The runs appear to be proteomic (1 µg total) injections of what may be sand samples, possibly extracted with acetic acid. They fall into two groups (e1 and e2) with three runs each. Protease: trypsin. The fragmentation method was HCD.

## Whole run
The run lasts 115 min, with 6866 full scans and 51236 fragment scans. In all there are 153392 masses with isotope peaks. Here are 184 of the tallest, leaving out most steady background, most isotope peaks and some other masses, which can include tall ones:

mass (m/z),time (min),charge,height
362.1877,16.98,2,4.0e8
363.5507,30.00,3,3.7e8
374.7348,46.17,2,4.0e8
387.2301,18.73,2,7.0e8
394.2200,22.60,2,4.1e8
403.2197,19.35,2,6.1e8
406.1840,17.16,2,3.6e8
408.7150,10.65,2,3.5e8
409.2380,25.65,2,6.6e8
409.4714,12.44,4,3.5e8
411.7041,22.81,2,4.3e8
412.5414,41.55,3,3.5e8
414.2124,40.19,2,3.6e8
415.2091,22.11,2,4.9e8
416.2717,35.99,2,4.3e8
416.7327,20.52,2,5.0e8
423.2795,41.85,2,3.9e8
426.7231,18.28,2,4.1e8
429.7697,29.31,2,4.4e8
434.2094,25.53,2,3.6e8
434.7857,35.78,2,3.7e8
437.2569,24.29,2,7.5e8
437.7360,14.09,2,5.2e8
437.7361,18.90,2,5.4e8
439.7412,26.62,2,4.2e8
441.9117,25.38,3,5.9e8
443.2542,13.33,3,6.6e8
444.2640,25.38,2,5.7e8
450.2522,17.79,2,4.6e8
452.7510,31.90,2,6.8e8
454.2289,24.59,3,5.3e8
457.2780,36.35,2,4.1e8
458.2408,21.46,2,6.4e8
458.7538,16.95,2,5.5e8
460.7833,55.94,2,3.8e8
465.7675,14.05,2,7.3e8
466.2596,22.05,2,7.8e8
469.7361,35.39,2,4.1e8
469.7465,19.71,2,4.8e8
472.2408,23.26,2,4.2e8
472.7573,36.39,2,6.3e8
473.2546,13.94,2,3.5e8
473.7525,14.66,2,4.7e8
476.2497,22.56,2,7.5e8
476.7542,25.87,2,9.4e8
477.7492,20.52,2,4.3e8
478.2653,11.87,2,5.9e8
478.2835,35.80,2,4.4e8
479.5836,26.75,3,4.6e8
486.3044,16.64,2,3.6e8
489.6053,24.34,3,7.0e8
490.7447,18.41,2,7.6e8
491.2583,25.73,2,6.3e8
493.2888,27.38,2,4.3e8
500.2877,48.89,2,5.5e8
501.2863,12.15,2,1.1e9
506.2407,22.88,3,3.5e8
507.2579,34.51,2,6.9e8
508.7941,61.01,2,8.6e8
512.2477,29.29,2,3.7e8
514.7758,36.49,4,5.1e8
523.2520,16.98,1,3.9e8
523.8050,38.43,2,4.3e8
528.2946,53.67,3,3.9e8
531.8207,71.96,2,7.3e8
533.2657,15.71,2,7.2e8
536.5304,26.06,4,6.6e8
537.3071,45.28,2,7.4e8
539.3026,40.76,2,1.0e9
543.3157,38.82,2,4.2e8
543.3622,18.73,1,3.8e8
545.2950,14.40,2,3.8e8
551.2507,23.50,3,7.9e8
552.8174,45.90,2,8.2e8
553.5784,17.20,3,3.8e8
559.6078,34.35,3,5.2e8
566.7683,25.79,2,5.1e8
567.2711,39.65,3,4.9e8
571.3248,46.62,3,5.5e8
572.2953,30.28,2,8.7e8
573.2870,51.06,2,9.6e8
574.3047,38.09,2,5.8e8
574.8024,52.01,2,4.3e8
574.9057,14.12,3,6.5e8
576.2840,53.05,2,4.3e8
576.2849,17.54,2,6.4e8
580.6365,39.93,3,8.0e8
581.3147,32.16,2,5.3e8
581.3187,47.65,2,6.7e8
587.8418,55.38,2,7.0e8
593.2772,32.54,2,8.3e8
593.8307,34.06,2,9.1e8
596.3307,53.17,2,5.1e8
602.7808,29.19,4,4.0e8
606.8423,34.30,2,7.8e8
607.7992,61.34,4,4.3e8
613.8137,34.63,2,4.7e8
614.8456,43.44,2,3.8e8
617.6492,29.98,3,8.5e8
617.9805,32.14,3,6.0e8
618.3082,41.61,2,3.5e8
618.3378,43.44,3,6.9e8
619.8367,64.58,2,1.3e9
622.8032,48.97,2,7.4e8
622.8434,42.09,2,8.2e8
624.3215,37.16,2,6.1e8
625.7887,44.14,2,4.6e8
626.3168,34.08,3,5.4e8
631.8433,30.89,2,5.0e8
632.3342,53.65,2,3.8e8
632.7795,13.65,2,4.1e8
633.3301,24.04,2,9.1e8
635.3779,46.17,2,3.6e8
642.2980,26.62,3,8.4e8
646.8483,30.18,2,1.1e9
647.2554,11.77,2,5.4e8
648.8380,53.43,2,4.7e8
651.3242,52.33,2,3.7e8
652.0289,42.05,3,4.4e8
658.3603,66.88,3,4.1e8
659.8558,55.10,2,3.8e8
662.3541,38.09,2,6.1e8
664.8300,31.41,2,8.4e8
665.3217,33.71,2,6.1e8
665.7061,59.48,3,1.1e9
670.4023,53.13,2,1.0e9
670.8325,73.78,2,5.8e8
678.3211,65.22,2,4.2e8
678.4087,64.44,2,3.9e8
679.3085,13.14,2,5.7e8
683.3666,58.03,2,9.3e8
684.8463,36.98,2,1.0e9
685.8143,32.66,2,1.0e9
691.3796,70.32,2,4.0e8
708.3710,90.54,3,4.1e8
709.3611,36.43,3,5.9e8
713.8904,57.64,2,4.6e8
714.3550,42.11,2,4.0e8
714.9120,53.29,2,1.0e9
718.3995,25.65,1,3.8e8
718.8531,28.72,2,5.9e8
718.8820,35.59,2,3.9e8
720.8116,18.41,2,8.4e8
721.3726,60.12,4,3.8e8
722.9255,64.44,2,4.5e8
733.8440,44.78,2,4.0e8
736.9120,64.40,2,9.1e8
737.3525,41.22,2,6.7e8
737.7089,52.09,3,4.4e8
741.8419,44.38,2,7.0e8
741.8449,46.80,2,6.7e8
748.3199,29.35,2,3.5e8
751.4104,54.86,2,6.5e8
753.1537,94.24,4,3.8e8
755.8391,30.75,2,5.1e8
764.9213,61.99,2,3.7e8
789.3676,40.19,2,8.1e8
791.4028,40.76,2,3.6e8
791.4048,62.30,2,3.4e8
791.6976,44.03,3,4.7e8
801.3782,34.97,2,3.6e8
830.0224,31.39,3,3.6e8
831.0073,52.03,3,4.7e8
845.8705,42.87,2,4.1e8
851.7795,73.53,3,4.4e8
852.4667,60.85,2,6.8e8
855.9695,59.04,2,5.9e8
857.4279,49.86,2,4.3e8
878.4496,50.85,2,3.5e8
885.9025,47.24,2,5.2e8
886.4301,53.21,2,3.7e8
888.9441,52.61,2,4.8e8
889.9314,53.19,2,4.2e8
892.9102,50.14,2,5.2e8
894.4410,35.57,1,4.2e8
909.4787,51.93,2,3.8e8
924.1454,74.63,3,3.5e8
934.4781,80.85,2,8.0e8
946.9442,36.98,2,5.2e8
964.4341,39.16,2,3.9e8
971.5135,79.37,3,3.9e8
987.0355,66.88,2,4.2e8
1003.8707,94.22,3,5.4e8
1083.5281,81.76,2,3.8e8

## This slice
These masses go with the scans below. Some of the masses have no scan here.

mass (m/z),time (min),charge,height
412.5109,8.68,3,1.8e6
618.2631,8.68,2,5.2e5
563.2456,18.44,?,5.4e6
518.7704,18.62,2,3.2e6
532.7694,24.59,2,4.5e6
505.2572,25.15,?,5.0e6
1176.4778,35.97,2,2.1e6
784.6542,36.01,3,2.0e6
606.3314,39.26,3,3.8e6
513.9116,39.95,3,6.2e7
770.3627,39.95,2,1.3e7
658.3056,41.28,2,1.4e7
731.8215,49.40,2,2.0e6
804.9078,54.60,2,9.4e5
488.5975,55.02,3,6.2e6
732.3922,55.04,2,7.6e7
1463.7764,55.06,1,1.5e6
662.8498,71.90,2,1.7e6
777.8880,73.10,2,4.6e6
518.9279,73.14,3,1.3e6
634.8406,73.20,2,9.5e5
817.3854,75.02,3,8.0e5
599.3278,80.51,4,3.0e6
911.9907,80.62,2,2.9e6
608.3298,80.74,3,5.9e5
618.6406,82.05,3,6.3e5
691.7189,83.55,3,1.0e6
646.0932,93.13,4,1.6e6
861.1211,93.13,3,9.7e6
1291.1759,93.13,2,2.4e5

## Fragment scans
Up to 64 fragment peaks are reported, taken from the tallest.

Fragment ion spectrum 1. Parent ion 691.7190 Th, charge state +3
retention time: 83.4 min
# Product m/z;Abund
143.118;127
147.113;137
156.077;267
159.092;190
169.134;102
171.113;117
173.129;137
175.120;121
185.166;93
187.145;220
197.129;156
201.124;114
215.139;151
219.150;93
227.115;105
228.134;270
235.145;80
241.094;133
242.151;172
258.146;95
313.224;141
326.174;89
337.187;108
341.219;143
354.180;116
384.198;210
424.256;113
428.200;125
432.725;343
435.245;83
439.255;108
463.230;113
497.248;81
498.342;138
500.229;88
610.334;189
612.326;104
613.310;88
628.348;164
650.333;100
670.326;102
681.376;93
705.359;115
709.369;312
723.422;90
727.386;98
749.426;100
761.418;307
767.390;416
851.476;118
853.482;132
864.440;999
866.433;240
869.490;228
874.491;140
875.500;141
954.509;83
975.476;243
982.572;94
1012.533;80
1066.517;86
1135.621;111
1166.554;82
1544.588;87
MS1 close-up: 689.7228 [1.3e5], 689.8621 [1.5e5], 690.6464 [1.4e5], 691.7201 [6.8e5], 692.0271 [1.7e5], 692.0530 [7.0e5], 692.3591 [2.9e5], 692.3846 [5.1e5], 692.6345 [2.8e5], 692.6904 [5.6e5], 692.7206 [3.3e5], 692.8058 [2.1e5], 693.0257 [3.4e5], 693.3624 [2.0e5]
What it could be:
  LGGIWTLQLVQPPGLC[+57.0215]LAH [99%]
Ions assigned: 156.077: y1, 227.115: y2, 500.229: y4, 613.310: y5, 767.390: y7, 384.198: y7²⁺, 864.440: y8, 432.725: y8²⁺, 171.113: b2, 228.134: b3, 341.219: b4, 628.348: b6, 869.490: b8, 982.572: b9, 975.476: y9-NH3, 610.334: b6-H2O, 723.422: b7-H2O, 851.476: b8-H2O, 143.118: a2, 313.224: a4, 187.145: int. TL-CO, 197.129: int. TL-H2O, 215.139: int. TL, 242.151: int. LQ, 428.200: int. PGLC[+57.0215], 159.092: immonium W

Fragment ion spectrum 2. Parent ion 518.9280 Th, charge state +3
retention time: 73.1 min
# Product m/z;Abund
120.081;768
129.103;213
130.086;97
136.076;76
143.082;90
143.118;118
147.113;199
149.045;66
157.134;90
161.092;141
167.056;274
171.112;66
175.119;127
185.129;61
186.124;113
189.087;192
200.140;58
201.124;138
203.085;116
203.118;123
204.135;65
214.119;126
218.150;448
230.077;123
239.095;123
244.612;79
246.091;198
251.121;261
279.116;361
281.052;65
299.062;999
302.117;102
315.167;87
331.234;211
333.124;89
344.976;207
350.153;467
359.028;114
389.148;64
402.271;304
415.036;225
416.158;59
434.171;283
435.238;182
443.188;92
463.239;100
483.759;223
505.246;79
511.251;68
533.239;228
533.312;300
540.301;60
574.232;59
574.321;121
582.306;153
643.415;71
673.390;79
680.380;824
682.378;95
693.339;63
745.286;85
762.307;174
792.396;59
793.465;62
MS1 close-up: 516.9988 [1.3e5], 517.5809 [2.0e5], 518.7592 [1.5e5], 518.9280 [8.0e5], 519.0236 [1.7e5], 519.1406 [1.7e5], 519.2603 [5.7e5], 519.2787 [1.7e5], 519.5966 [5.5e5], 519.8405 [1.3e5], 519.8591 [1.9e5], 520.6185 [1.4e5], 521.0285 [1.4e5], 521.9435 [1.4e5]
What it could be:
  TSMNVNDIFMAIAK [99%]
Ions assigned: 147.113: y1, 218.150: y2, 331.234: y3, 402.271: y4, 533.312: y5, 680.380: y6, 793.465: y7, 189.087: b2, 434.171: b4, 533.239: b5, 762.307: b7, 129.103: y1-H2O, 130.086: y1-NH3, 200.140: y2-H2O, 201.124: y2-NH3, 302.117: b3-H2O, 416.158: b4-H2O, 745.286: b7-NH3, 161.092: a2, 505.246: a5, 157.134: int. AI-CO, 185.129: int. AI, 186.124: int. NV-CO, 203.085: int. MA, 214.119: int. NV, 230.077: int. ND, 246.091: int. MN, 251.121: int. FM-CO, 279.116: int. FM, 333.124: int. SMN, 350.153: int. FMA, 443.188: int. NVND, 463.239: int. IFMA, 120.081: immonium F

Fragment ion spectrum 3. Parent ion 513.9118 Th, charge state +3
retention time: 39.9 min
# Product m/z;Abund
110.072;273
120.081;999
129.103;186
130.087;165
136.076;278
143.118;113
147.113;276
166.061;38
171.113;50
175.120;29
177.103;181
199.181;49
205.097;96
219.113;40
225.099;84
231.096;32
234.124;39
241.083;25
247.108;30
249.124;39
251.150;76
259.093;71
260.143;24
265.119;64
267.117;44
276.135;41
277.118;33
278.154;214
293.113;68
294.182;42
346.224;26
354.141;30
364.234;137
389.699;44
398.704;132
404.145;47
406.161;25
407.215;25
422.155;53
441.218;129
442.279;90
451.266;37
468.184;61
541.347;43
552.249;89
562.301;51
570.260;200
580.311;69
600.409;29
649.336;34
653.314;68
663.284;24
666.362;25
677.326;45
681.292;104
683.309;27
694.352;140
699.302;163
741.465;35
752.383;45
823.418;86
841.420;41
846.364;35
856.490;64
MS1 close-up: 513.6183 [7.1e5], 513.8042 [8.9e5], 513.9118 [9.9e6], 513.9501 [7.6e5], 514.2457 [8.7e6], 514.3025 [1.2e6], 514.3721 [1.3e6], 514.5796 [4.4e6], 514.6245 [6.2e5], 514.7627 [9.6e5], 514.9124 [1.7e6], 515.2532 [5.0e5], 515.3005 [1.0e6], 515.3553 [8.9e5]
What it could be:
  LIHSENFEEYMK [98%]
Ions assigned: 147.113: y1, 278.154: y2, 441.218: y3, 570.260: y4, 699.302: y5, 846.364: y6, 364.234: b3, 451.266: b4, 580.311: b5, 694.352: b6, 841.420: b7, 129.103: y1-H2O, 130.087: y1-NH3, 260.143: y2-H2O, 552.249: y4-H2O, 277.118: y4-NH3²⁺, 681.292: y5-H2O, 346.224: b3-H2O, 562.301: b5-H2O, 677.326: b6-NH3, 199.181: a2, 666.362: a6, 225.099: int. HS, 231.096: int. EE-CO, 241.083: int. EE-H2O, 251.150: int. IH, 259.093: int. EE, 265.119: int. EY-CO, 293.113: int. EY, 354.141: int. HSE, 404.145: int. EEY-H2O, 406.161: int. FEE, 422.155: int. EEY, 468.184: int. HSEN, 110.072: immonium H, 120.081: immonium F, 136.076: immonium Y
Likely interfering peptide: AVDSLVPIGR (2+), giving 171.113: b2, 175.120: y1, 442.279: y4, 541.347: y5, 741.465: y7, 856.490: y8

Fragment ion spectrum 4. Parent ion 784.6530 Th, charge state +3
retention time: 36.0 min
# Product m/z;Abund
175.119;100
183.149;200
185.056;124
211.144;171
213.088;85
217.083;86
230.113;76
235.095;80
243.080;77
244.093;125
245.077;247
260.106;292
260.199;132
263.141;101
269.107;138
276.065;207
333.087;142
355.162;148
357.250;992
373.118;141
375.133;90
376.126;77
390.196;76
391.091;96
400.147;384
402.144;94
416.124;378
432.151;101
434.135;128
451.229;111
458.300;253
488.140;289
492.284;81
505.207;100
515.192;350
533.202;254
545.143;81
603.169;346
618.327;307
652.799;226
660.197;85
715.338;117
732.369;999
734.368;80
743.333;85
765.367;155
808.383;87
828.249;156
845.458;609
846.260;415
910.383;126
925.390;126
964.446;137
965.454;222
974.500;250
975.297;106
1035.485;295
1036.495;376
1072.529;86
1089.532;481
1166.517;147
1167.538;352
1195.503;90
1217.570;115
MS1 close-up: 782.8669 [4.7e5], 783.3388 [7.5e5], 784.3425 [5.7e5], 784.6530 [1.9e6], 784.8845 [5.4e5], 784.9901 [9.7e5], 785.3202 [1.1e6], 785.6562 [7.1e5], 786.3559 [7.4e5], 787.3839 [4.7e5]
What it could be:
  VC[+57.0215]DGTPDC[+57.0215]DDGADEINC[+57.0215]TPIK [99%]
Ions assigned: 260.199: y2, 357.250: y3, 458.300: y4, 618.327: y5, 732.369: y6, 845.458: y7, 974.500: y8, 1089.532: y9, 1217.570: y11, 910.383: y16²⁺, 260.106: b2, 375.133: b3, 432.151: b4, 533.202: b5, 715.338: y6-NH3, 515.192: b5-H2O, 505.207: a5, 183.149: int. PI-CO, 211.144: int. PI, 213.088: int. PD, 217.083: int. DE-CO, 244.093: int. DGA, 245.077: int. DE, 276.065: int. C[+57.0215]D, 333.087: int. C[+57.0215]DG, 373.118: int. PDC[+57.0215], 376.126: int. NC[+57.0215]T, 391.091: int. DC[+57.0215]D, 434.135: int. C[+57.0215]DGT, 603.169: int. PDC[+57.0215]DD, 660.197: int. PDC[+57.0215]DDG

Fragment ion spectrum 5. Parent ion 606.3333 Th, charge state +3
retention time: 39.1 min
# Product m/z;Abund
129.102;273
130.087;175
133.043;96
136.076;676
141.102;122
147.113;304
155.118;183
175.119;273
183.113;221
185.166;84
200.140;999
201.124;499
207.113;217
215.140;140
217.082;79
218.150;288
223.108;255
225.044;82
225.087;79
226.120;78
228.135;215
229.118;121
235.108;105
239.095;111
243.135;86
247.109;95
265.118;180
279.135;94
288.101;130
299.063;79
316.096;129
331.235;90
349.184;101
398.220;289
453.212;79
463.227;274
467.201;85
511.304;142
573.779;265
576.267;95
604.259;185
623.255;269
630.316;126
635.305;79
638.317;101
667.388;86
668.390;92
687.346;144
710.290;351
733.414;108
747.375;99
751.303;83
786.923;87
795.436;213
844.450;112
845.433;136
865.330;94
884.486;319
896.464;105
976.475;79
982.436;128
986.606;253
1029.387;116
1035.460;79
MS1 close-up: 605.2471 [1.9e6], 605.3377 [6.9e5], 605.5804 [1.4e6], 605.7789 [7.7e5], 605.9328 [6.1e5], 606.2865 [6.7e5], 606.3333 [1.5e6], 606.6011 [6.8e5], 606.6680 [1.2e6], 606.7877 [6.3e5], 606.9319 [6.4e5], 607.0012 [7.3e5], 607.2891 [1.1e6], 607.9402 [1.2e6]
What it could be:
  NITNNHHPQFLGLIAK [90%]
Ions assigned: 147.113: y1, 218.150: y2, 331.235: y3, 986.606: y9, 795.436: y14²⁺, 228.135: b2, 687.346: b12²⁺, 129.102: y1-H2O, 130.087: y1-NH3, 201.124: y2-NH3, 786.923: y14-NH3²⁺, 200.140: a2, 467.201: int. TNNH

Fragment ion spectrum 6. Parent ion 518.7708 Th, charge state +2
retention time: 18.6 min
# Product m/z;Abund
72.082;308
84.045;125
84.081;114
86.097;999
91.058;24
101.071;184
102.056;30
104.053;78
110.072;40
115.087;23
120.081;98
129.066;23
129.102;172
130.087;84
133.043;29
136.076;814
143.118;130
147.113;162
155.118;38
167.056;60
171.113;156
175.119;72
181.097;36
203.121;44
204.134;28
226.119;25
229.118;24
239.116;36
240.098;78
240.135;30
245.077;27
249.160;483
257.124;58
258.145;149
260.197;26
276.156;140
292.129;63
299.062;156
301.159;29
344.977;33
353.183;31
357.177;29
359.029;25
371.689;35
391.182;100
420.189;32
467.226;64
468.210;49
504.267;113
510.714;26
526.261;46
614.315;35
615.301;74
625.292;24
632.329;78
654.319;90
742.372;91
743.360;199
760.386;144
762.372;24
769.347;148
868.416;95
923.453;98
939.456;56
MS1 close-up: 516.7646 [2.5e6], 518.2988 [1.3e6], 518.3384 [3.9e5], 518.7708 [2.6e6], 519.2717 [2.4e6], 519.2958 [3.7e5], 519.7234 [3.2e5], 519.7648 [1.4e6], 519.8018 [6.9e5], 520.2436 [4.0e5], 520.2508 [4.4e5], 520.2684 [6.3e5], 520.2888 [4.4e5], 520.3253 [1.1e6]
What it could be:
  LYQQLDEK [99%]
Ions assigned: 147.113: y1, 276.156: y2, 391.182: y3, 504.267: y4, 632.329: y5, 760.386: y6, 923.453: y7, 129.102: y1-H2O, 130.087: y1-NH3, 258.145: y2-H2O, 614.315: y5-H2O, 615.301: y5-NH3, 742.372: y6-H2O, 371.689: y6-H2O²⁺, 249.160: a2, 229.118: int. LD, 245.077: int. DE, 257.124: int. QQ, 292.129: int. YQ, 357.177: int. QLD, 420.189: int. YQQ, 84.045: immonium E-H2O, 84.081: immonium K-NH3, 86.097: immonium L/I, 101.071: immonium Q, 102.056: immonium E, 136.076: immonium Y

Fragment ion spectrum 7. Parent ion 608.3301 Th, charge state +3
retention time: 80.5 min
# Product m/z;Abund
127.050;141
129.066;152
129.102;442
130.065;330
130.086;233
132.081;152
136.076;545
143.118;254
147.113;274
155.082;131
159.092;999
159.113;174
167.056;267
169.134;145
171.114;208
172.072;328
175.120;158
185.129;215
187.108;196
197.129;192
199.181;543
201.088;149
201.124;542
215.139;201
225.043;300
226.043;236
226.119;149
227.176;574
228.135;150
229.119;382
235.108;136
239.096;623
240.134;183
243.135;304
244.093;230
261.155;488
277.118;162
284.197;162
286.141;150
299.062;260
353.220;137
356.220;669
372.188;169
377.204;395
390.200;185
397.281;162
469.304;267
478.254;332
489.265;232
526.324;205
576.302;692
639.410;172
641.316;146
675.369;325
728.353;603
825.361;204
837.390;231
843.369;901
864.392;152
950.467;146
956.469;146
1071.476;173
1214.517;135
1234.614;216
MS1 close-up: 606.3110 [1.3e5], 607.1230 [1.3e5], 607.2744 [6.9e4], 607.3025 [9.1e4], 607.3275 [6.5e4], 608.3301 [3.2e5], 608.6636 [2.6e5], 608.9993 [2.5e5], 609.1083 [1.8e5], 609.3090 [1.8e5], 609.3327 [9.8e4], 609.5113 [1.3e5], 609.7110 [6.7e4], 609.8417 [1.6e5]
What it could be:
  LLELLGIDIDSYTTEK [50%]
  LLEILGIDIDSYTTEK [50%]
The I/L forms fit the peaks equally well.
Ions assigned (top candidate): 147.113: y1, 377.204: y3, 478.254: y4, 641.316: y5, 728.353: y6, 843.369: y7, 956.469: y8, 1071.476: y9, 227.176: b2, 356.220: b3, 469.304: b4, 639.410: b6, 129.102: y1-H2O, 130.086: y1-NH3, 825.361: y7-H2O, 199.181: a2, 284.197: int. LLG, 286.141: int. GID, 397.281: int. LLGI, 136.076: immonium Y

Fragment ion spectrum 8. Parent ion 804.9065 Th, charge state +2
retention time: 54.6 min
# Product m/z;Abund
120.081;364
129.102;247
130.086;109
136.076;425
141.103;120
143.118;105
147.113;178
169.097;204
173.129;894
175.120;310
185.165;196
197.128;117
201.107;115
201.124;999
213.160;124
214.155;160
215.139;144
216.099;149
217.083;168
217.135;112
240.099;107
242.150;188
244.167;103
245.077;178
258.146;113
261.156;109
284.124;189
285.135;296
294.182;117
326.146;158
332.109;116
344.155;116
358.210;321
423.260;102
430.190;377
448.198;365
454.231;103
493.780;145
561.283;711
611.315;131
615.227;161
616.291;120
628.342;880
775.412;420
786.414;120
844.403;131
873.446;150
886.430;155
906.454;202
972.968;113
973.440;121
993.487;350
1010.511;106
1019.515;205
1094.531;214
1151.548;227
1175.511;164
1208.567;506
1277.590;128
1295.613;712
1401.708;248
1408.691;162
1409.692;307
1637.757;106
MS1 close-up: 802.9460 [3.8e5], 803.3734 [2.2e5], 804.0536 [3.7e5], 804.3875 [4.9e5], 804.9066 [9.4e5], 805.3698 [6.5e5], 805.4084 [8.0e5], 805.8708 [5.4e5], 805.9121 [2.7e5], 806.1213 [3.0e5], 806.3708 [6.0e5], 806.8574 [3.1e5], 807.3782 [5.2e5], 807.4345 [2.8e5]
What it could be:
  TVLSGGTSMFPGIADR [99%]
Ions assigned: 175.120: y1, 628.342: y6, 775.412: y7, 906.454: y8, 993.487: y9, 1094.531: y10, 1151.548: y11, 1208.567: y12, 1295.613: y13, 1408.691: y14, 201.124: b2, 344.155: y3-NH3, 611.315: y6-NH3, 1277.590: y13-H2O, 173.129: a2, 185.165: int. VL-CO, 213.160: int. VL, 216.099: int. GGT, 242.150: int. GIA, 258.146: int. LSG, 454.231: int. PGIAD, 120.081: immonium F

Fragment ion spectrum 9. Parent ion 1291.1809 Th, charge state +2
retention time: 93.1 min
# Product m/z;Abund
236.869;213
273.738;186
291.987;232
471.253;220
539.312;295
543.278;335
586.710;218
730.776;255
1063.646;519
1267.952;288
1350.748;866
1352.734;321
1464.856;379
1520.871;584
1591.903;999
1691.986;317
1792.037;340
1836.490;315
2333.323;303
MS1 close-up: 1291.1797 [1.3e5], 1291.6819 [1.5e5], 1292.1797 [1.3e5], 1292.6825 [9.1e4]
What it could be:
  LSDNISC[+57.0215]TVAGITADANILINHLR [90%]
Ions assigned: 539.312: y4, 1063.646: y9, 1350.748: y12, 1520.871: y14, 1591.903: y15, 1792.037: y17, 543.278: b5

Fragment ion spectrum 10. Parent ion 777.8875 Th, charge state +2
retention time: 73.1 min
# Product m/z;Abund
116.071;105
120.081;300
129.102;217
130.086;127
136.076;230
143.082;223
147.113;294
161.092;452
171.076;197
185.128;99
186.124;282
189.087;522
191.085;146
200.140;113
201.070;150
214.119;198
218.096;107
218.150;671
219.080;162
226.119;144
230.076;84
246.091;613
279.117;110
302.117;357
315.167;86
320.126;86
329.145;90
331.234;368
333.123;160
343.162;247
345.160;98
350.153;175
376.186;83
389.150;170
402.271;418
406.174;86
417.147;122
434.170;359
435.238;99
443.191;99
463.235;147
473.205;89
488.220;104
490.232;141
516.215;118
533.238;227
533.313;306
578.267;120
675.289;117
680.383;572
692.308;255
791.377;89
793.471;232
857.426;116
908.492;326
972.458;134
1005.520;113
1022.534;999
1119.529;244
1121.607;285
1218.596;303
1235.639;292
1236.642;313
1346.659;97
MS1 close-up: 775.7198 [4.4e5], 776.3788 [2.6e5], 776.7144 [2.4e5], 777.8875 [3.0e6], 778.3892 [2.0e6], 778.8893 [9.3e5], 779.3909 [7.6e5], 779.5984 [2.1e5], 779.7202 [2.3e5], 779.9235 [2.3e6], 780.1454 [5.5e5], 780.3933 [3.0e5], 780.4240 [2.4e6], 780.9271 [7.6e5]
The same neutral mass as scan 2, in a different charge state and at about the same time. Recurring here: that scan's b5, y1, y2, y3, y4, y5, y6 and y7.
What it could be:
  TSMNVNDIFMAIAK [99%]
Ions assigned: 147.113: y1, 218.150: y2, 331.234: y3, 402.271: y4, 533.313: y5, 680.383: y6, 793.471: y7, 908.492: y8, 1022.534: y9, 1121.607: y10, 1235.639: y11, 189.087: b2, 320.126: b3, 434.170: b4, 533.238: b5, 129.102: y1-H2O, 130.086: y1-NH3, 200.140: y2-H2O, 1005.520: y9-NH3, 171.076: b2-H2O, 302.117: b3-H2O, 417.147: b4-NH3, 516.215: b5-NH3, 161.092: a2, 406.174: a4, 185.128: int. AI, 186.124: int. NV-CO, 191.085: int. SM-CO, 201.070: int. SM-H2O, 214.119: int. NV, 218.096: int. MN-CO, 219.080: int. SM, 230.076: int. ND, 246.091: int. MN, 279.117: int. FM, 329.145: int. VND, 333.123: int. SMN, 343.162: int. NDI, 345.160: int. MNV, 350.153: int. FMA, 376.186: int. DIF, 443.191: int. NVND, 463.235: int. IFMA, 490.232: int. NDIF, 120.081: immonium F, 1236.642: y11 iso1

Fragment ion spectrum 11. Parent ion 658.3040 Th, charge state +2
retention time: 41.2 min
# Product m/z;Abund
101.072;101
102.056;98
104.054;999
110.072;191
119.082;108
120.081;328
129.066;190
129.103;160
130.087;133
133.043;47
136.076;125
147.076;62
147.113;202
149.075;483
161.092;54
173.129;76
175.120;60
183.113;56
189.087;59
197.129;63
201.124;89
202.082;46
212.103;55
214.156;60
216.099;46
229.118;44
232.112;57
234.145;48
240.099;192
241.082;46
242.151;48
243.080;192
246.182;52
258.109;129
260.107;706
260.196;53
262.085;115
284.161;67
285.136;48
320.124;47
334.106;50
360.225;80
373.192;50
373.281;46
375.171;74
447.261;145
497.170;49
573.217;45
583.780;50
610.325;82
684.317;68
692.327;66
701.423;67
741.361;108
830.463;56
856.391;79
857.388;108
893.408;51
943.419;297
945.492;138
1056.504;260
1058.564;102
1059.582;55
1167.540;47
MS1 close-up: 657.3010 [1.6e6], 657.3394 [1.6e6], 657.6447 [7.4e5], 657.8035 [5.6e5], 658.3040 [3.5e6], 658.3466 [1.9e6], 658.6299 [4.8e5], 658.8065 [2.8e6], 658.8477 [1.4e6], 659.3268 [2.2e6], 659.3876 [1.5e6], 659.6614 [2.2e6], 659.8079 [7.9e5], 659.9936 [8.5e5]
What it could be:
  MQISDMYSNVK [99%]
Ions assigned: 147.113: y1, 246.182: y2, 360.225: y3, 447.261: y4, 610.325: y5, 741.361: y6, 856.391: y7, 943.419: y8, 1056.504: y9, 260.107: b2, 373.192: b3, 129.103: y1-H2O, 130.087: y1-NH3, 1167.540: y10-NH3, 583.780: y10-H2O²⁺, 243.080: b2-NH3, 232.112: a2, 173.129: int. IS-CO, 183.113: int. IS-H2O, 201.124: int. IS, 202.082: int. SN, 214.156: int. QI-CO, 242.151: int. QI, 334.106: int. SDM, 497.170: int. SDMY, 101.072: immonium Q, 104.054: immonium M, 136.076: immonium Y
Likely interfering peptide: EQIDEAQELLK (2+), giving 258.109: b2, 260.196: y2, 373.281: y3, 701.423: y6, 830.463: y7, 945.492: y8

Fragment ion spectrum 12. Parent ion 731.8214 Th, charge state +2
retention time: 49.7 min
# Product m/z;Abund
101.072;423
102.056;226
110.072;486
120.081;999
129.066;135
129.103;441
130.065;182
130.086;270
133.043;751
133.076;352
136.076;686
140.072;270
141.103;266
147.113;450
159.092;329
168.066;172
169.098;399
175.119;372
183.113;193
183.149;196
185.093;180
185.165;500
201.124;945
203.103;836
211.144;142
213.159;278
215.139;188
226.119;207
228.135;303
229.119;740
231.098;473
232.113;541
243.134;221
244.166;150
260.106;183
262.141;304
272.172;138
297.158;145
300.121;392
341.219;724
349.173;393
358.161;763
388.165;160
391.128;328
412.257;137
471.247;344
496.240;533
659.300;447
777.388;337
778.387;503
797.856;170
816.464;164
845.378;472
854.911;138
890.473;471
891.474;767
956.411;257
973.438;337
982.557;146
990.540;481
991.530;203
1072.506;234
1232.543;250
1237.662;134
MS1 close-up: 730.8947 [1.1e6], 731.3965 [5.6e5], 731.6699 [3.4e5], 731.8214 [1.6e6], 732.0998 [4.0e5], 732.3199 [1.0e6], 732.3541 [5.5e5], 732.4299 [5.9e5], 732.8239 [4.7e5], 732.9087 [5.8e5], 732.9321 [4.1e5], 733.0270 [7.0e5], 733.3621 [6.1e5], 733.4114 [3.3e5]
What it could be:
  TEC[+57.0215]VQWYFSDK [99%]
Ions assigned: 147.113: y1, 262.141: y2, 349.173: y3, 496.240: y4, 659.300: y5, 845.378: y6, 973.438: y7, 1072.506: y8, 1232.543: y9, 231.098: b2, 391.128: b3, 129.103: y1-H2O, 130.086: y1-NH3, 956.411: y7-NH3, 203.103: a2, 388.165: int. C[+57.0215]VQ, 101.072: immonium Q, 102.056: immonium E, 120.081: immonium F, 133.043: immonium C(cam), 136.076: immonium Y, 159.092: immonium W
Likely interfering peptide: DIELVISQANTTR (2+), giving 175.119: y1, 229.119: b2, 358.161: b3, 471.247: b4, 777.388: y7, 890.473: y8

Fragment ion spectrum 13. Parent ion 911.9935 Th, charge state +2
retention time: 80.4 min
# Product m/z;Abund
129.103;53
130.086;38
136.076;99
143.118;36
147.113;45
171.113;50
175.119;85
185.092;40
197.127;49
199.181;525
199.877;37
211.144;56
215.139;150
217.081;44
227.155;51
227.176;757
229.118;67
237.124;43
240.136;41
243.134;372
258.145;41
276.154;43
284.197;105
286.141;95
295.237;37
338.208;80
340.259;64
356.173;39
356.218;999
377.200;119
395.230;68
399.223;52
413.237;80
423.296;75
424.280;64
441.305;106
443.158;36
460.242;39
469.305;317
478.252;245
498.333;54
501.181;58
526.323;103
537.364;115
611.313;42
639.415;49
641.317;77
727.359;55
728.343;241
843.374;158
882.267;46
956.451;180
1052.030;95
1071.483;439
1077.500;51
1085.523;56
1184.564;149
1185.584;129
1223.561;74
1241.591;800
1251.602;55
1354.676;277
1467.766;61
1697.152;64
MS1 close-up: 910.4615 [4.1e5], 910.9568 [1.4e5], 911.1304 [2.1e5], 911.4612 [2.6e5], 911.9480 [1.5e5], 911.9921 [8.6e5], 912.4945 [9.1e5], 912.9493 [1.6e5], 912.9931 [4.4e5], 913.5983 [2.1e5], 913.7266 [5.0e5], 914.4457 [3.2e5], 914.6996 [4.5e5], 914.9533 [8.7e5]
What it could be:
  LLELLGIDIDSYTTEK [50%]
  LLEILGIDIDSYTTEK [50%]
The I/L forms fit the peaks equally well.
Ions assigned (top candidate): 147.113: y1, 276.154: y2, 377.200: y3, 478.252: y4, 641.317: y5, 728.343: y6, 843.374: y7, 956.451: y8, 1071.483: y9, 1184.564: y10, 1241.591: y11, 1354.676: y12, 1467.766: y13, 227.176: b2, 356.218: b3, 469.305: b4, 639.415: b6, 129.103: y1-H2O, 130.086: y1-NH3, 258.145: y2-H2O, 460.242: y4-H2O, 1223.561: y11-H2O, 338.208: b3-H2O, 199.181: a2, 441.305: a4, 143.118: int. LG-CO, 171.113: int. LG, 215.139: int. LE-CO, 229.118: int. ID, 243.134: int. LE, 284.197: int. LLG, 286.141: int. GID, 399.223: int. LGID, 413.237: int. ELLG, 136.076: immonium Y

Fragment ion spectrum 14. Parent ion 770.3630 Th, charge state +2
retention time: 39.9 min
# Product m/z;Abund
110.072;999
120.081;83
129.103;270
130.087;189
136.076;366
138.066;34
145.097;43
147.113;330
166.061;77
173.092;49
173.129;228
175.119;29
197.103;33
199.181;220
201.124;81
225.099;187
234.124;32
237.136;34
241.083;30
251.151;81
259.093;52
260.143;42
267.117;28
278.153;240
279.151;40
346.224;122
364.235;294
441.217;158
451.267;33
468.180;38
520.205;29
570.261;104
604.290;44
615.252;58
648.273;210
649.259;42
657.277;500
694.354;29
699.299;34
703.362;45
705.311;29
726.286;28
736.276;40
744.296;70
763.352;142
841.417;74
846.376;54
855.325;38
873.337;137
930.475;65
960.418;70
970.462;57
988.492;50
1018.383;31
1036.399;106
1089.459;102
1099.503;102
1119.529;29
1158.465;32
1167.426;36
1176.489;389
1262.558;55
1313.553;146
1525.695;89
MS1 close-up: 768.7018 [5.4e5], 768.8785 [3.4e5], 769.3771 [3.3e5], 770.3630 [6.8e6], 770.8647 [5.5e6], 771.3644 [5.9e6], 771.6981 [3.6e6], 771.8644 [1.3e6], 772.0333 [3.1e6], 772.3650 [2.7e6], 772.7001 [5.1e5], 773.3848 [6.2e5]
Same neutral mass as scan 3, at another charge and at about the same time. The peaks in common include that scan's b6, b7, y1, y2, y3, y4, y5 and y6.
What it could be:
  LIHSENFEEYMK [99%]
Ions assigned: 147.113: y1, 278.153: y2, 441.217: y3, 570.261: y4, 699.299: y5, 846.376: y6, 960.418: y7, 1089.459: y8, 1176.489: y9, 1313.553: y10, 657.277: y10²⁺, 364.235: b3, 451.267: b4, 694.354: b6, 841.417: b7, 970.462: b8, 1099.503: b9, 1262.558: b10, 129.103: y1-H2O, 130.087: y1-NH3, 260.143: y2-H2O, 1158.465: y9-H2O, 648.273: y10-H2O²⁺, 705.311: y11-NH3²⁺, 346.224: b3-H2O, 199.181: a2, 197.103: int. HS-CO, 225.099: int. HS, 241.083: int. EE-H2O, 251.151: int. IH, 259.093: int. EE, 520.205: int. ENFE, 110.072: immonium H, 120.081: immonium F, 136.076: immonium Y

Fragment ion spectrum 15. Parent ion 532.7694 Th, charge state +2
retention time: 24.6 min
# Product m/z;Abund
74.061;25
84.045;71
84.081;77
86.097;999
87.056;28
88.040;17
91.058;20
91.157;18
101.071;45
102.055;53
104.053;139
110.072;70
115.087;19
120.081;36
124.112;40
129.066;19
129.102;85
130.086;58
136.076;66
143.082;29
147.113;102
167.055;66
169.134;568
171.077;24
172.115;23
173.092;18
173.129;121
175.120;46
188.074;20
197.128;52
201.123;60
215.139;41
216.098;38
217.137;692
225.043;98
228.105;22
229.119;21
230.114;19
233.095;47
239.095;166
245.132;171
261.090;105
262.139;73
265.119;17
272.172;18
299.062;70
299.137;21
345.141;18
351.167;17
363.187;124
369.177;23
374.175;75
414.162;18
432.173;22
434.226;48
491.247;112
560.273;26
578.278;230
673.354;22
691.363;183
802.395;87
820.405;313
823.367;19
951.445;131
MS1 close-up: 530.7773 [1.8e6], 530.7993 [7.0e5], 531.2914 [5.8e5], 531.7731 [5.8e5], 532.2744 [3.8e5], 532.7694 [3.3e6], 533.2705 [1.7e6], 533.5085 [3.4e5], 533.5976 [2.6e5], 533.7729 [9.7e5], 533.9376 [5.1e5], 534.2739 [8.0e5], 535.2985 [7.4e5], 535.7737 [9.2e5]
What it could be:
  IMELSGATDK [99%]
Ions assigned: 147.113: y1, 262.139: y2, 363.187: y3, 434.226: y4, 491.247: y5, 578.278: y6, 691.363: y7, 820.405: y8, 951.445: y9, 245.132: b2, 374.175: b3, 129.102: y1-H2O, 130.086: y1-NH3, 560.273: y6-H2O, 673.354: y7-H2O, 802.395: y8-H2O, 217.137: a2, 101.071: int. GA-CO, 129.066: int. GA, 173.092: int. AT, 173.129: int. LS-CO, 201.123: int. LS, 216.098: int. SGA, 230.114: int. GAT, 233.095: int. ME-CO, 261.090: int. ME, 345.141: int. GATD, 74.061: immonium T, 84.045: immonium E-H2O, 84.081: immonium K-NH3, 86.097: immonium L/I, 88.040: immonium D, 102.055: immonium E, 104.053: immonium M

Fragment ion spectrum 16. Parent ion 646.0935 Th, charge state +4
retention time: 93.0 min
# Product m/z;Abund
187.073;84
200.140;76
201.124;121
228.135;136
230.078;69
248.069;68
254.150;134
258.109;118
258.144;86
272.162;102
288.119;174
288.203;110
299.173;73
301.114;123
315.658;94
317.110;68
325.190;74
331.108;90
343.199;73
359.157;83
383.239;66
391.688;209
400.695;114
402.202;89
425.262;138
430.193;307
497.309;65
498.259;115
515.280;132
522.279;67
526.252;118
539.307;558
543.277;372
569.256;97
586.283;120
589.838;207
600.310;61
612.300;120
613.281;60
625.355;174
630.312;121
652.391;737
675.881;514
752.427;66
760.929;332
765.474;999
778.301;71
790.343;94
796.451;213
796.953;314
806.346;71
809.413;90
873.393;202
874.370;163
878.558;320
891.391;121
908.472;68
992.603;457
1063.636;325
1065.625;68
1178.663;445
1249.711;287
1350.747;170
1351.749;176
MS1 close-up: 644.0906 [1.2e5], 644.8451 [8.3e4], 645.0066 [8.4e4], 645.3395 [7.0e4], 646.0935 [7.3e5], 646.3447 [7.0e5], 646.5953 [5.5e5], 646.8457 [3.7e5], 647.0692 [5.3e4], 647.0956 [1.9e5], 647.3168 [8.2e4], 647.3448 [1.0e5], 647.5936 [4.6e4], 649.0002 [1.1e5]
Same neutral mass as scan 9, at another charge and at about the same time. Recurring here: that scan's b5, y4, y9 and y12.
What it could be:
  LSDNISC[+57.0215]TVAGITADANILINHLR [99%]
Ions assigned: 288.203: y2, 425.262: y3, 539.307: y4, 652.391: y5, 765.474: y6, 383.239: y6²⁺, 878.558: y7, 992.603: y8, 1063.636: y9, 1178.663: y10, 589.838: y10²⁺, 1249.711: y11, 625.355: y11²⁺, 1350.747: y12, 675.881: y12²⁺, 760.929: y14²⁺, 796.451: y15²⁺, 201.124: b2, 430.193: b4, 543.277: b5, 630.312: b6, 790.343: b7, 891.391: b8, 522.279: y4-NH3, 752.427: y14-NH3²⁺, 526.252: b5-NH3, 612.300: b6-H2O, 613.281: b6-NH3, 874.370: b8-NH3, 402.202: a4, 515.280: a5, 187.073: int. AD, 200.140: int. NI-CO, 228.135: int. NI, 230.078: int. DN, 248.069: int. SC[+57.0215], 254.150: int. TVA-H2O, 258.109: int. ADA, 272.162: int. TVA, 288.119: int. TAD, 299.173: int. ANI, 301.114: int. DAN, 317.110: int. SDN, 343.199: int. AGIT, 359.157: int. TADA, 796.953: y15²⁺ iso1, 1351.749: y12 iso1

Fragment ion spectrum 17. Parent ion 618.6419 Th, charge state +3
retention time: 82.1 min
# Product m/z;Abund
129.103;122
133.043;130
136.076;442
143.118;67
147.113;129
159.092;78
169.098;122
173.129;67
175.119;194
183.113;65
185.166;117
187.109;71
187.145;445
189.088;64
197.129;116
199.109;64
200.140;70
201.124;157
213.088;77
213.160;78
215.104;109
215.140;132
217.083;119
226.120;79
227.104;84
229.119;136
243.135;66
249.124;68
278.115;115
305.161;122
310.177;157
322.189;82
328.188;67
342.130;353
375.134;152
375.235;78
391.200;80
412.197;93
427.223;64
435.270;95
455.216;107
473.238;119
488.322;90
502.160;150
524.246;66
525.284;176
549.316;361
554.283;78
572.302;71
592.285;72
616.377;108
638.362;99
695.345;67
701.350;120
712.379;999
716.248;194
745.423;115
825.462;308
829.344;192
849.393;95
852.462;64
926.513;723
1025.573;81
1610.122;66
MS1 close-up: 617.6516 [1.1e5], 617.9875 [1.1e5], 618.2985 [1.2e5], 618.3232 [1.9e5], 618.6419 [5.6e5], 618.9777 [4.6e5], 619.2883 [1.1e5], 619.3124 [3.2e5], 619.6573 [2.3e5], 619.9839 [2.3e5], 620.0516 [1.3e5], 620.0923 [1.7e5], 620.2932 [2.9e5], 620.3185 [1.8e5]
What it could be:
  VDC[+57.0215]PEDLVTIYNIFR [99%]
Ions assigned: 175.119: y1, 322.189: y2, 435.270: y3, 549.316: y4, 712.379: y5, 825.462: y6, 926.513: y7, 1025.573: y8, 215.104: b2, 375.134: b3, 716.248: b6, 829.344: b7, 305.161: y2-NH3, 695.345: y5-NH3, 187.109: a2, 173.129: int. VT-CO, 183.113: int. VT-H2O, 185.166: int. LV-CO, 187.145: int. TI-CO, 197.129: int. TI-H2O, 199.109: int. PE-CO, 201.124: int. VT, 213.160: int. LV, 215.140: int. TI, 227.104: int. PE, 229.119: int. DL, 278.115: int. YN, 328.188: int. DLV, 342.130: int. PED, 391.200: int. IYN, 455.216: int. PEDL, 502.160: int. DC[+57.0215]PE, 554.283: int. PEDLV, 133.043: immonium C(cam), 136.076: immonium Y

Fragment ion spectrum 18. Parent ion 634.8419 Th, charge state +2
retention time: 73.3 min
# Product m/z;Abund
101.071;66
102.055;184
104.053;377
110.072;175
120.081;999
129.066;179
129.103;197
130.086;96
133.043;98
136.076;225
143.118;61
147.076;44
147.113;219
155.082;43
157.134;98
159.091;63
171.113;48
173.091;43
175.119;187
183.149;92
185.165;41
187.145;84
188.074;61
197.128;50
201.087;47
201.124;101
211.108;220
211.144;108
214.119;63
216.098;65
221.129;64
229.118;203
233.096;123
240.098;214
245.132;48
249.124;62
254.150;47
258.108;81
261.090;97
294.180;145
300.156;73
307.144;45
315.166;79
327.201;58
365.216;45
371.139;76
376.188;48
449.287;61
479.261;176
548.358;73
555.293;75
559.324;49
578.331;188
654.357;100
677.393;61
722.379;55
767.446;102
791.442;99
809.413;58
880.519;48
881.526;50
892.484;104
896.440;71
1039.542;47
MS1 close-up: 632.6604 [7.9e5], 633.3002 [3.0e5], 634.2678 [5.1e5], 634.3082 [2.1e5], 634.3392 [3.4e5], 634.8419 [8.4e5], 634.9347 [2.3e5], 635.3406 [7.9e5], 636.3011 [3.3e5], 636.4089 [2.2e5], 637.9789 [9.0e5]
What it could be:
  EQMLLVNFFK [99%]
Ions assigned: 147.113: y1, 294.180: y2, 555.293: y4, 654.357: y5, 767.446: y6, 880.519: y7, 258.108: b2, 129.103: y1-H2O, 130.086: y1-NH3, 240.098: b2-H2O, 371.139: b3-H2O, 102.055: a1, 327.201: int. LVN, 101.071: immonium Q, 104.053: immonium M, 120.081: immonium F, 881.526: y7 iso1

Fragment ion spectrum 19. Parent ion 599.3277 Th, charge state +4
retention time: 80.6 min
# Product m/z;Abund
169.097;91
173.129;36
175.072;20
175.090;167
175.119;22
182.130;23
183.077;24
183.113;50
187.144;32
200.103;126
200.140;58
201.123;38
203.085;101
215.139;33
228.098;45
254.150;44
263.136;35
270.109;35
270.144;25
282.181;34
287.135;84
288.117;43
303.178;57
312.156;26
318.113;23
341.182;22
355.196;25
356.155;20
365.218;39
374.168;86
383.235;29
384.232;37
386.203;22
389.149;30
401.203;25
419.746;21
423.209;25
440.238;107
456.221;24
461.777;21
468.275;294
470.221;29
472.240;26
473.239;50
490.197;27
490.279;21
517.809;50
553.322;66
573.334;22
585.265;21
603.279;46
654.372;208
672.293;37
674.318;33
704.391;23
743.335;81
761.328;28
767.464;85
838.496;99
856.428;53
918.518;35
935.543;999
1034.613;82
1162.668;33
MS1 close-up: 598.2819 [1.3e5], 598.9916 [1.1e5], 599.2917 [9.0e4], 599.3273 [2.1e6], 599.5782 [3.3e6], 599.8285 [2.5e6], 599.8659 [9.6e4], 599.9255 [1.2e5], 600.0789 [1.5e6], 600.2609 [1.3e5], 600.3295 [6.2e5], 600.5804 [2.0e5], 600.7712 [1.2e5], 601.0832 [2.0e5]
What it could be:
  AMADTLASILSSAQVPAITIHGAR [99%]
Ions assigned: 175.119: y1, 303.178: y3, 440.238: y4, 553.322: y5, 654.372: y6, 384.232: y7²⁺, 838.496: y8, 419.746: y8²⁺, 935.543: y9, 468.275: y9²⁺, 1034.613: y10, 517.809: y10²⁺, 1162.668: y11, 704.391: y14²⁺, 203.085: b2, 389.149: b4, 490.197: b5, 603.279: b6, 674.318: b7, 423.209: y4-NH3, 918.518: y9-NH3, 585.265: b6-H2O, 743.335: b8-H2O, 856.428: b9-H2O, 175.090: a2, 169.097: int. PA, 173.129: int. SI-CO, 175.072: int. SS, 183.113: int. SI-H2O, 187.144: int. TL-CO, 200.103: int. AQ, 201.123: int. SI, 215.139: int. TL, 270.109: int. ADT-H2O, 282.181: int. PAI, 287.135: int. SAQ, 288.117: int. ADT, 318.113: int. MAD, 374.168: int. SSAQ, 386.203: int. SAQV, 401.203: int. ADTL

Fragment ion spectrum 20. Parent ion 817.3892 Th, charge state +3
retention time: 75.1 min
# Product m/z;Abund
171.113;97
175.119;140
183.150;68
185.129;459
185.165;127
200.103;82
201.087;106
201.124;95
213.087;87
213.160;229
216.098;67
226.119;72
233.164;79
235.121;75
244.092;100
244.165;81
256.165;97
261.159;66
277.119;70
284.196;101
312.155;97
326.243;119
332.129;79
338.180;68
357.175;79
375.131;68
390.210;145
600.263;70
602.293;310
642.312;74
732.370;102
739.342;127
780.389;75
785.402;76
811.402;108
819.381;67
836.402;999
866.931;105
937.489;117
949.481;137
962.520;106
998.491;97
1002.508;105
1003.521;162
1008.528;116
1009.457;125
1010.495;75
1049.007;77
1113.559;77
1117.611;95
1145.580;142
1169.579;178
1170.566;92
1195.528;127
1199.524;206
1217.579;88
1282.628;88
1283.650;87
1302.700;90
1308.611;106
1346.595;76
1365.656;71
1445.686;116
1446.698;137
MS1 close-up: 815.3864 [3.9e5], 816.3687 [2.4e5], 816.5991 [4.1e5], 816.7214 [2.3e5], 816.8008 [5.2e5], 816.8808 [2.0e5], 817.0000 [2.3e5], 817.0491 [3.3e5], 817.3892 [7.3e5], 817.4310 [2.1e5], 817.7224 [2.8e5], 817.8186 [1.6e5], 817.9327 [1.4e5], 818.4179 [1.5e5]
What it could be:
  LAAEMMNEIFEGYIPHPDTNR via the M+2 peak [98%]
Ions assigned: 175.119: y1, 390.210: y3, 602.293: y5, 739.342: y6, 836.402: y7, 949.481: y8, 1169.579: y10, 1445.686: y12, 185.129: b2, 256.165: b3, 819.381: y7-NH3, 332.129: int. AEM, 357.175: int. NEI, 375.131: int. MNE, 1446.698: y12 iso1

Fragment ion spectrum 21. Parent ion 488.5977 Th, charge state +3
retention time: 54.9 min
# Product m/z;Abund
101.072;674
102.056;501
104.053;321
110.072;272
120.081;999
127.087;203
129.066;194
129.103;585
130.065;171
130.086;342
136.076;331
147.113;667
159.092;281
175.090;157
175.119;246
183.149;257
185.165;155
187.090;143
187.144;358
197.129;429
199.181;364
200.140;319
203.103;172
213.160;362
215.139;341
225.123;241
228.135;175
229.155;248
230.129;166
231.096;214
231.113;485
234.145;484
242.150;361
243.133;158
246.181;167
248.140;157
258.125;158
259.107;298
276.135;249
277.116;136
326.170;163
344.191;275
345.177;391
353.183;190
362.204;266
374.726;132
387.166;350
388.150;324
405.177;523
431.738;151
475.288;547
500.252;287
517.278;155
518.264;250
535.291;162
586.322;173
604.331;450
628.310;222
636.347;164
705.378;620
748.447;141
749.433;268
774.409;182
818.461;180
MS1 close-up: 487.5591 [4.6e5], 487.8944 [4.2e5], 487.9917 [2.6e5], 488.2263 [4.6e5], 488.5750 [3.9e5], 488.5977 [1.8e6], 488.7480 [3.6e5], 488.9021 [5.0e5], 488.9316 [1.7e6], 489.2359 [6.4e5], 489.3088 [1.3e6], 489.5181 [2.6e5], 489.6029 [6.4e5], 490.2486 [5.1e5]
What it could be:
  QFELQLTELQSK [99%]
Ions assigned: 147.113: y1, 234.145: y2, 362.204: y3, 475.288: y4, 604.331: y5, 705.378: y6, 818.461: y7, 276.135: b2, 405.177: b3, 518.264: b4, 129.103: y1-H2O, 130.086: y1-NH3, 344.191: y3-H2O, 345.177: y3-NH3, 586.322: y5-H2O, 258.125: b2-H2O, 259.107: b2-NH3, 387.166: b3-H2O, 388.150: b3-NH3, 500.252: b4-H2O, 628.310: b5-H2O, 101.072: a1, 248.140: a2, 187.144: int. LT-CO, 197.129: int. LT-H2O, 203.103: int. TE-CO, 215.139: int. LT, 225.123: int. EL-H2O, 231.096: int. TE, 242.150: int. LQ, 243.133: int. EL, 277.116: int. FE, 102.056: immonium E, 120.081: immonium F

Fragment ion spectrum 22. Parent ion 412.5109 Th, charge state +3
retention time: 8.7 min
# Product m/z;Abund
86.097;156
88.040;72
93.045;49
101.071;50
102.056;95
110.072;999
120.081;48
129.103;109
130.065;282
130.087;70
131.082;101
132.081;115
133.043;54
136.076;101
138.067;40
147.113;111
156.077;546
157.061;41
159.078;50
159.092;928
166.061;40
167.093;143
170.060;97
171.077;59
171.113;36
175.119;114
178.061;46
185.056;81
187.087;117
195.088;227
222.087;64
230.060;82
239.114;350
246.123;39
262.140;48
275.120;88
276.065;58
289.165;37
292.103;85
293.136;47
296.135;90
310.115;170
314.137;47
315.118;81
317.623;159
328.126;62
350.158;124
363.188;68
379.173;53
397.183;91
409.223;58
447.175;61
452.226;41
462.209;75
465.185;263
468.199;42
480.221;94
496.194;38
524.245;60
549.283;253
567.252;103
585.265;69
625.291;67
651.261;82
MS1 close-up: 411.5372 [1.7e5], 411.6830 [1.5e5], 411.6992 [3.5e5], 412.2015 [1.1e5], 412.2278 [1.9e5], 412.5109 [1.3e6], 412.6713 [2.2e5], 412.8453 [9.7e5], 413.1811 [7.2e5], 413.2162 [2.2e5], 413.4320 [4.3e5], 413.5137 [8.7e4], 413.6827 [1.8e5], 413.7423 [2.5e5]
What it could be:
  THGTTSWDGHH [99%]
Ions assigned: 156.077: y1, 293.136: y2, 350.158: y3, 465.185: y4, 651.261: y5, 314.137: y8³⁺, 239.114: b2, 296.135: b3, 397.183: b4, 585.265: b6, 138.067: y1-H2O, 447.175: y4-H2O, 379.173: b4-H2O, 480.221: b5-H2O, 567.252: b6-H2O, 131.082: int. GT-CO, 159.078: int. GT, 167.093: int. HG-CO, 195.088: int. HG, 310.115: int. DGH, 496.194: int. WDGH, 88.040: immonium D, 110.072: immonium H, 159.092: immonium W

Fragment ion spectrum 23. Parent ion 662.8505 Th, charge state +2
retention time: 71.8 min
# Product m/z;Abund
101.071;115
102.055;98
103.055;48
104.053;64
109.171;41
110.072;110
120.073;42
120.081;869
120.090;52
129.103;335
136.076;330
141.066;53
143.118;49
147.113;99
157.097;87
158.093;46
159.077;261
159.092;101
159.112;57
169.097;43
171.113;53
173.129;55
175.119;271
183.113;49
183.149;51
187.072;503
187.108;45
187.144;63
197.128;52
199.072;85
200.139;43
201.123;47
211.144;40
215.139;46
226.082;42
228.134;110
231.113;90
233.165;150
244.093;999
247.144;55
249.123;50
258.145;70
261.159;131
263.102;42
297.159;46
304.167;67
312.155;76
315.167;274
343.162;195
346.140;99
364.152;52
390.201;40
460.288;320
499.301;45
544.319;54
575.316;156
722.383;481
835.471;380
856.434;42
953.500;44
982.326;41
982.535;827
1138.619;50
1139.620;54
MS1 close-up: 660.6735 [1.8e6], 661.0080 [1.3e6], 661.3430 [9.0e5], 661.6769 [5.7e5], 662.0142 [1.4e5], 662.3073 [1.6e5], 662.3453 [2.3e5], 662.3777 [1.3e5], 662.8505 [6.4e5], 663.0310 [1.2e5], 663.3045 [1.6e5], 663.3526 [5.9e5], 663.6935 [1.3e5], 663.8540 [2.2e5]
What it could be:
  DAGVFLFDTIAR [99%]
Ions assigned: 175.119: y1, 460.288: y4, 575.316: y5, 722.383: y6, 835.471: y7, 982.535: y8, 1138.619: y10, 187.072: b2, 244.093: b3, 343.162: b4, 158.093: y1-NH3, 226.082: b3-H2O, 159.077: a2, 315.167: a4, 129.103: int. GV-CO, 157.097: int. GV, 187.144: int. TI-CO, 197.128: int. TI-H2O, 215.139: int. TI, 228.134: int. AGV, 233.165: int. FL-CO, 247.144: int. VF, 261.159: int. FL, 263.102: int. FD, 304.167: int. GVF, 346.140: int. FDT-H2O, 364.152: int. FDT, 120.081: immonium F, 1139.620: y10 iso1

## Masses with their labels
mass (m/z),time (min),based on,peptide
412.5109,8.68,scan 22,THGTTSWDGHH
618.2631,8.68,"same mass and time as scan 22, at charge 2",THGTTSWDGHH
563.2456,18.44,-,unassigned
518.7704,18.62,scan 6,LYQQLDEK
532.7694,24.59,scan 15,IMELSGATDK
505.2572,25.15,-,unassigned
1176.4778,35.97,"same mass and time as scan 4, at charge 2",VC[+57.0215]DGTPDC[+57.0215]DDGADEINC[+57.0215]TPIK
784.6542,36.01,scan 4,VC[+57.0215]DGTPDC[+57.0215]DDGADEINC[+57.0215]TPIK
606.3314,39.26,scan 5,NITNNHHPQFLGLIAK
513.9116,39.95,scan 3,LIHSENFEEYMK
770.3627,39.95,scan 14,LIHSENFEEYMK
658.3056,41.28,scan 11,MQISDMYSNVK
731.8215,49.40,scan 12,TEC[+57.0215]VQWYFSDK
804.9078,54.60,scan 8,TVLSGGTSMFPGIADR
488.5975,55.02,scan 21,QFELQLTELQSK
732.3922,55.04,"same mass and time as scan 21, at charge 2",QFELQLTELQSK
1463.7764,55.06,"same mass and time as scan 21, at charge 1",QFELQLTELQSK
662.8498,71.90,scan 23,DAGVFLFDTIAR
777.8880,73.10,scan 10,TSMNVNDIFMAIAK
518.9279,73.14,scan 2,TSMNVNDIFMAIAK
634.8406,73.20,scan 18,EQMLLVNFFK
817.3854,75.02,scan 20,LAAEMMNEIFEGYIPHPDTNR via the M+2 peak
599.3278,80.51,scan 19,AMADTLASILSSAQVPAITIHGAR
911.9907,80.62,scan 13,LLELLGIDIDSYTTEK (I or L uncertain)
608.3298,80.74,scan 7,LLELLGIDIDSYTTEK (I or L uncertain)
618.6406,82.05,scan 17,VDC[+57.0215]PEDLVTIYNIFR
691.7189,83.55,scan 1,LGGIWTLQLVQPPGLC[+57.0215]LAH
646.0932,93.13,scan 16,LSDNISC[+57.0215]TVAGITADANILINHLR
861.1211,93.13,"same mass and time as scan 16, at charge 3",LSDNISC[+57.0215]TVAGITADANILINHLR
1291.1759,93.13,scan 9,LSDNISC[+57.0215]TVAGITADANILINHLR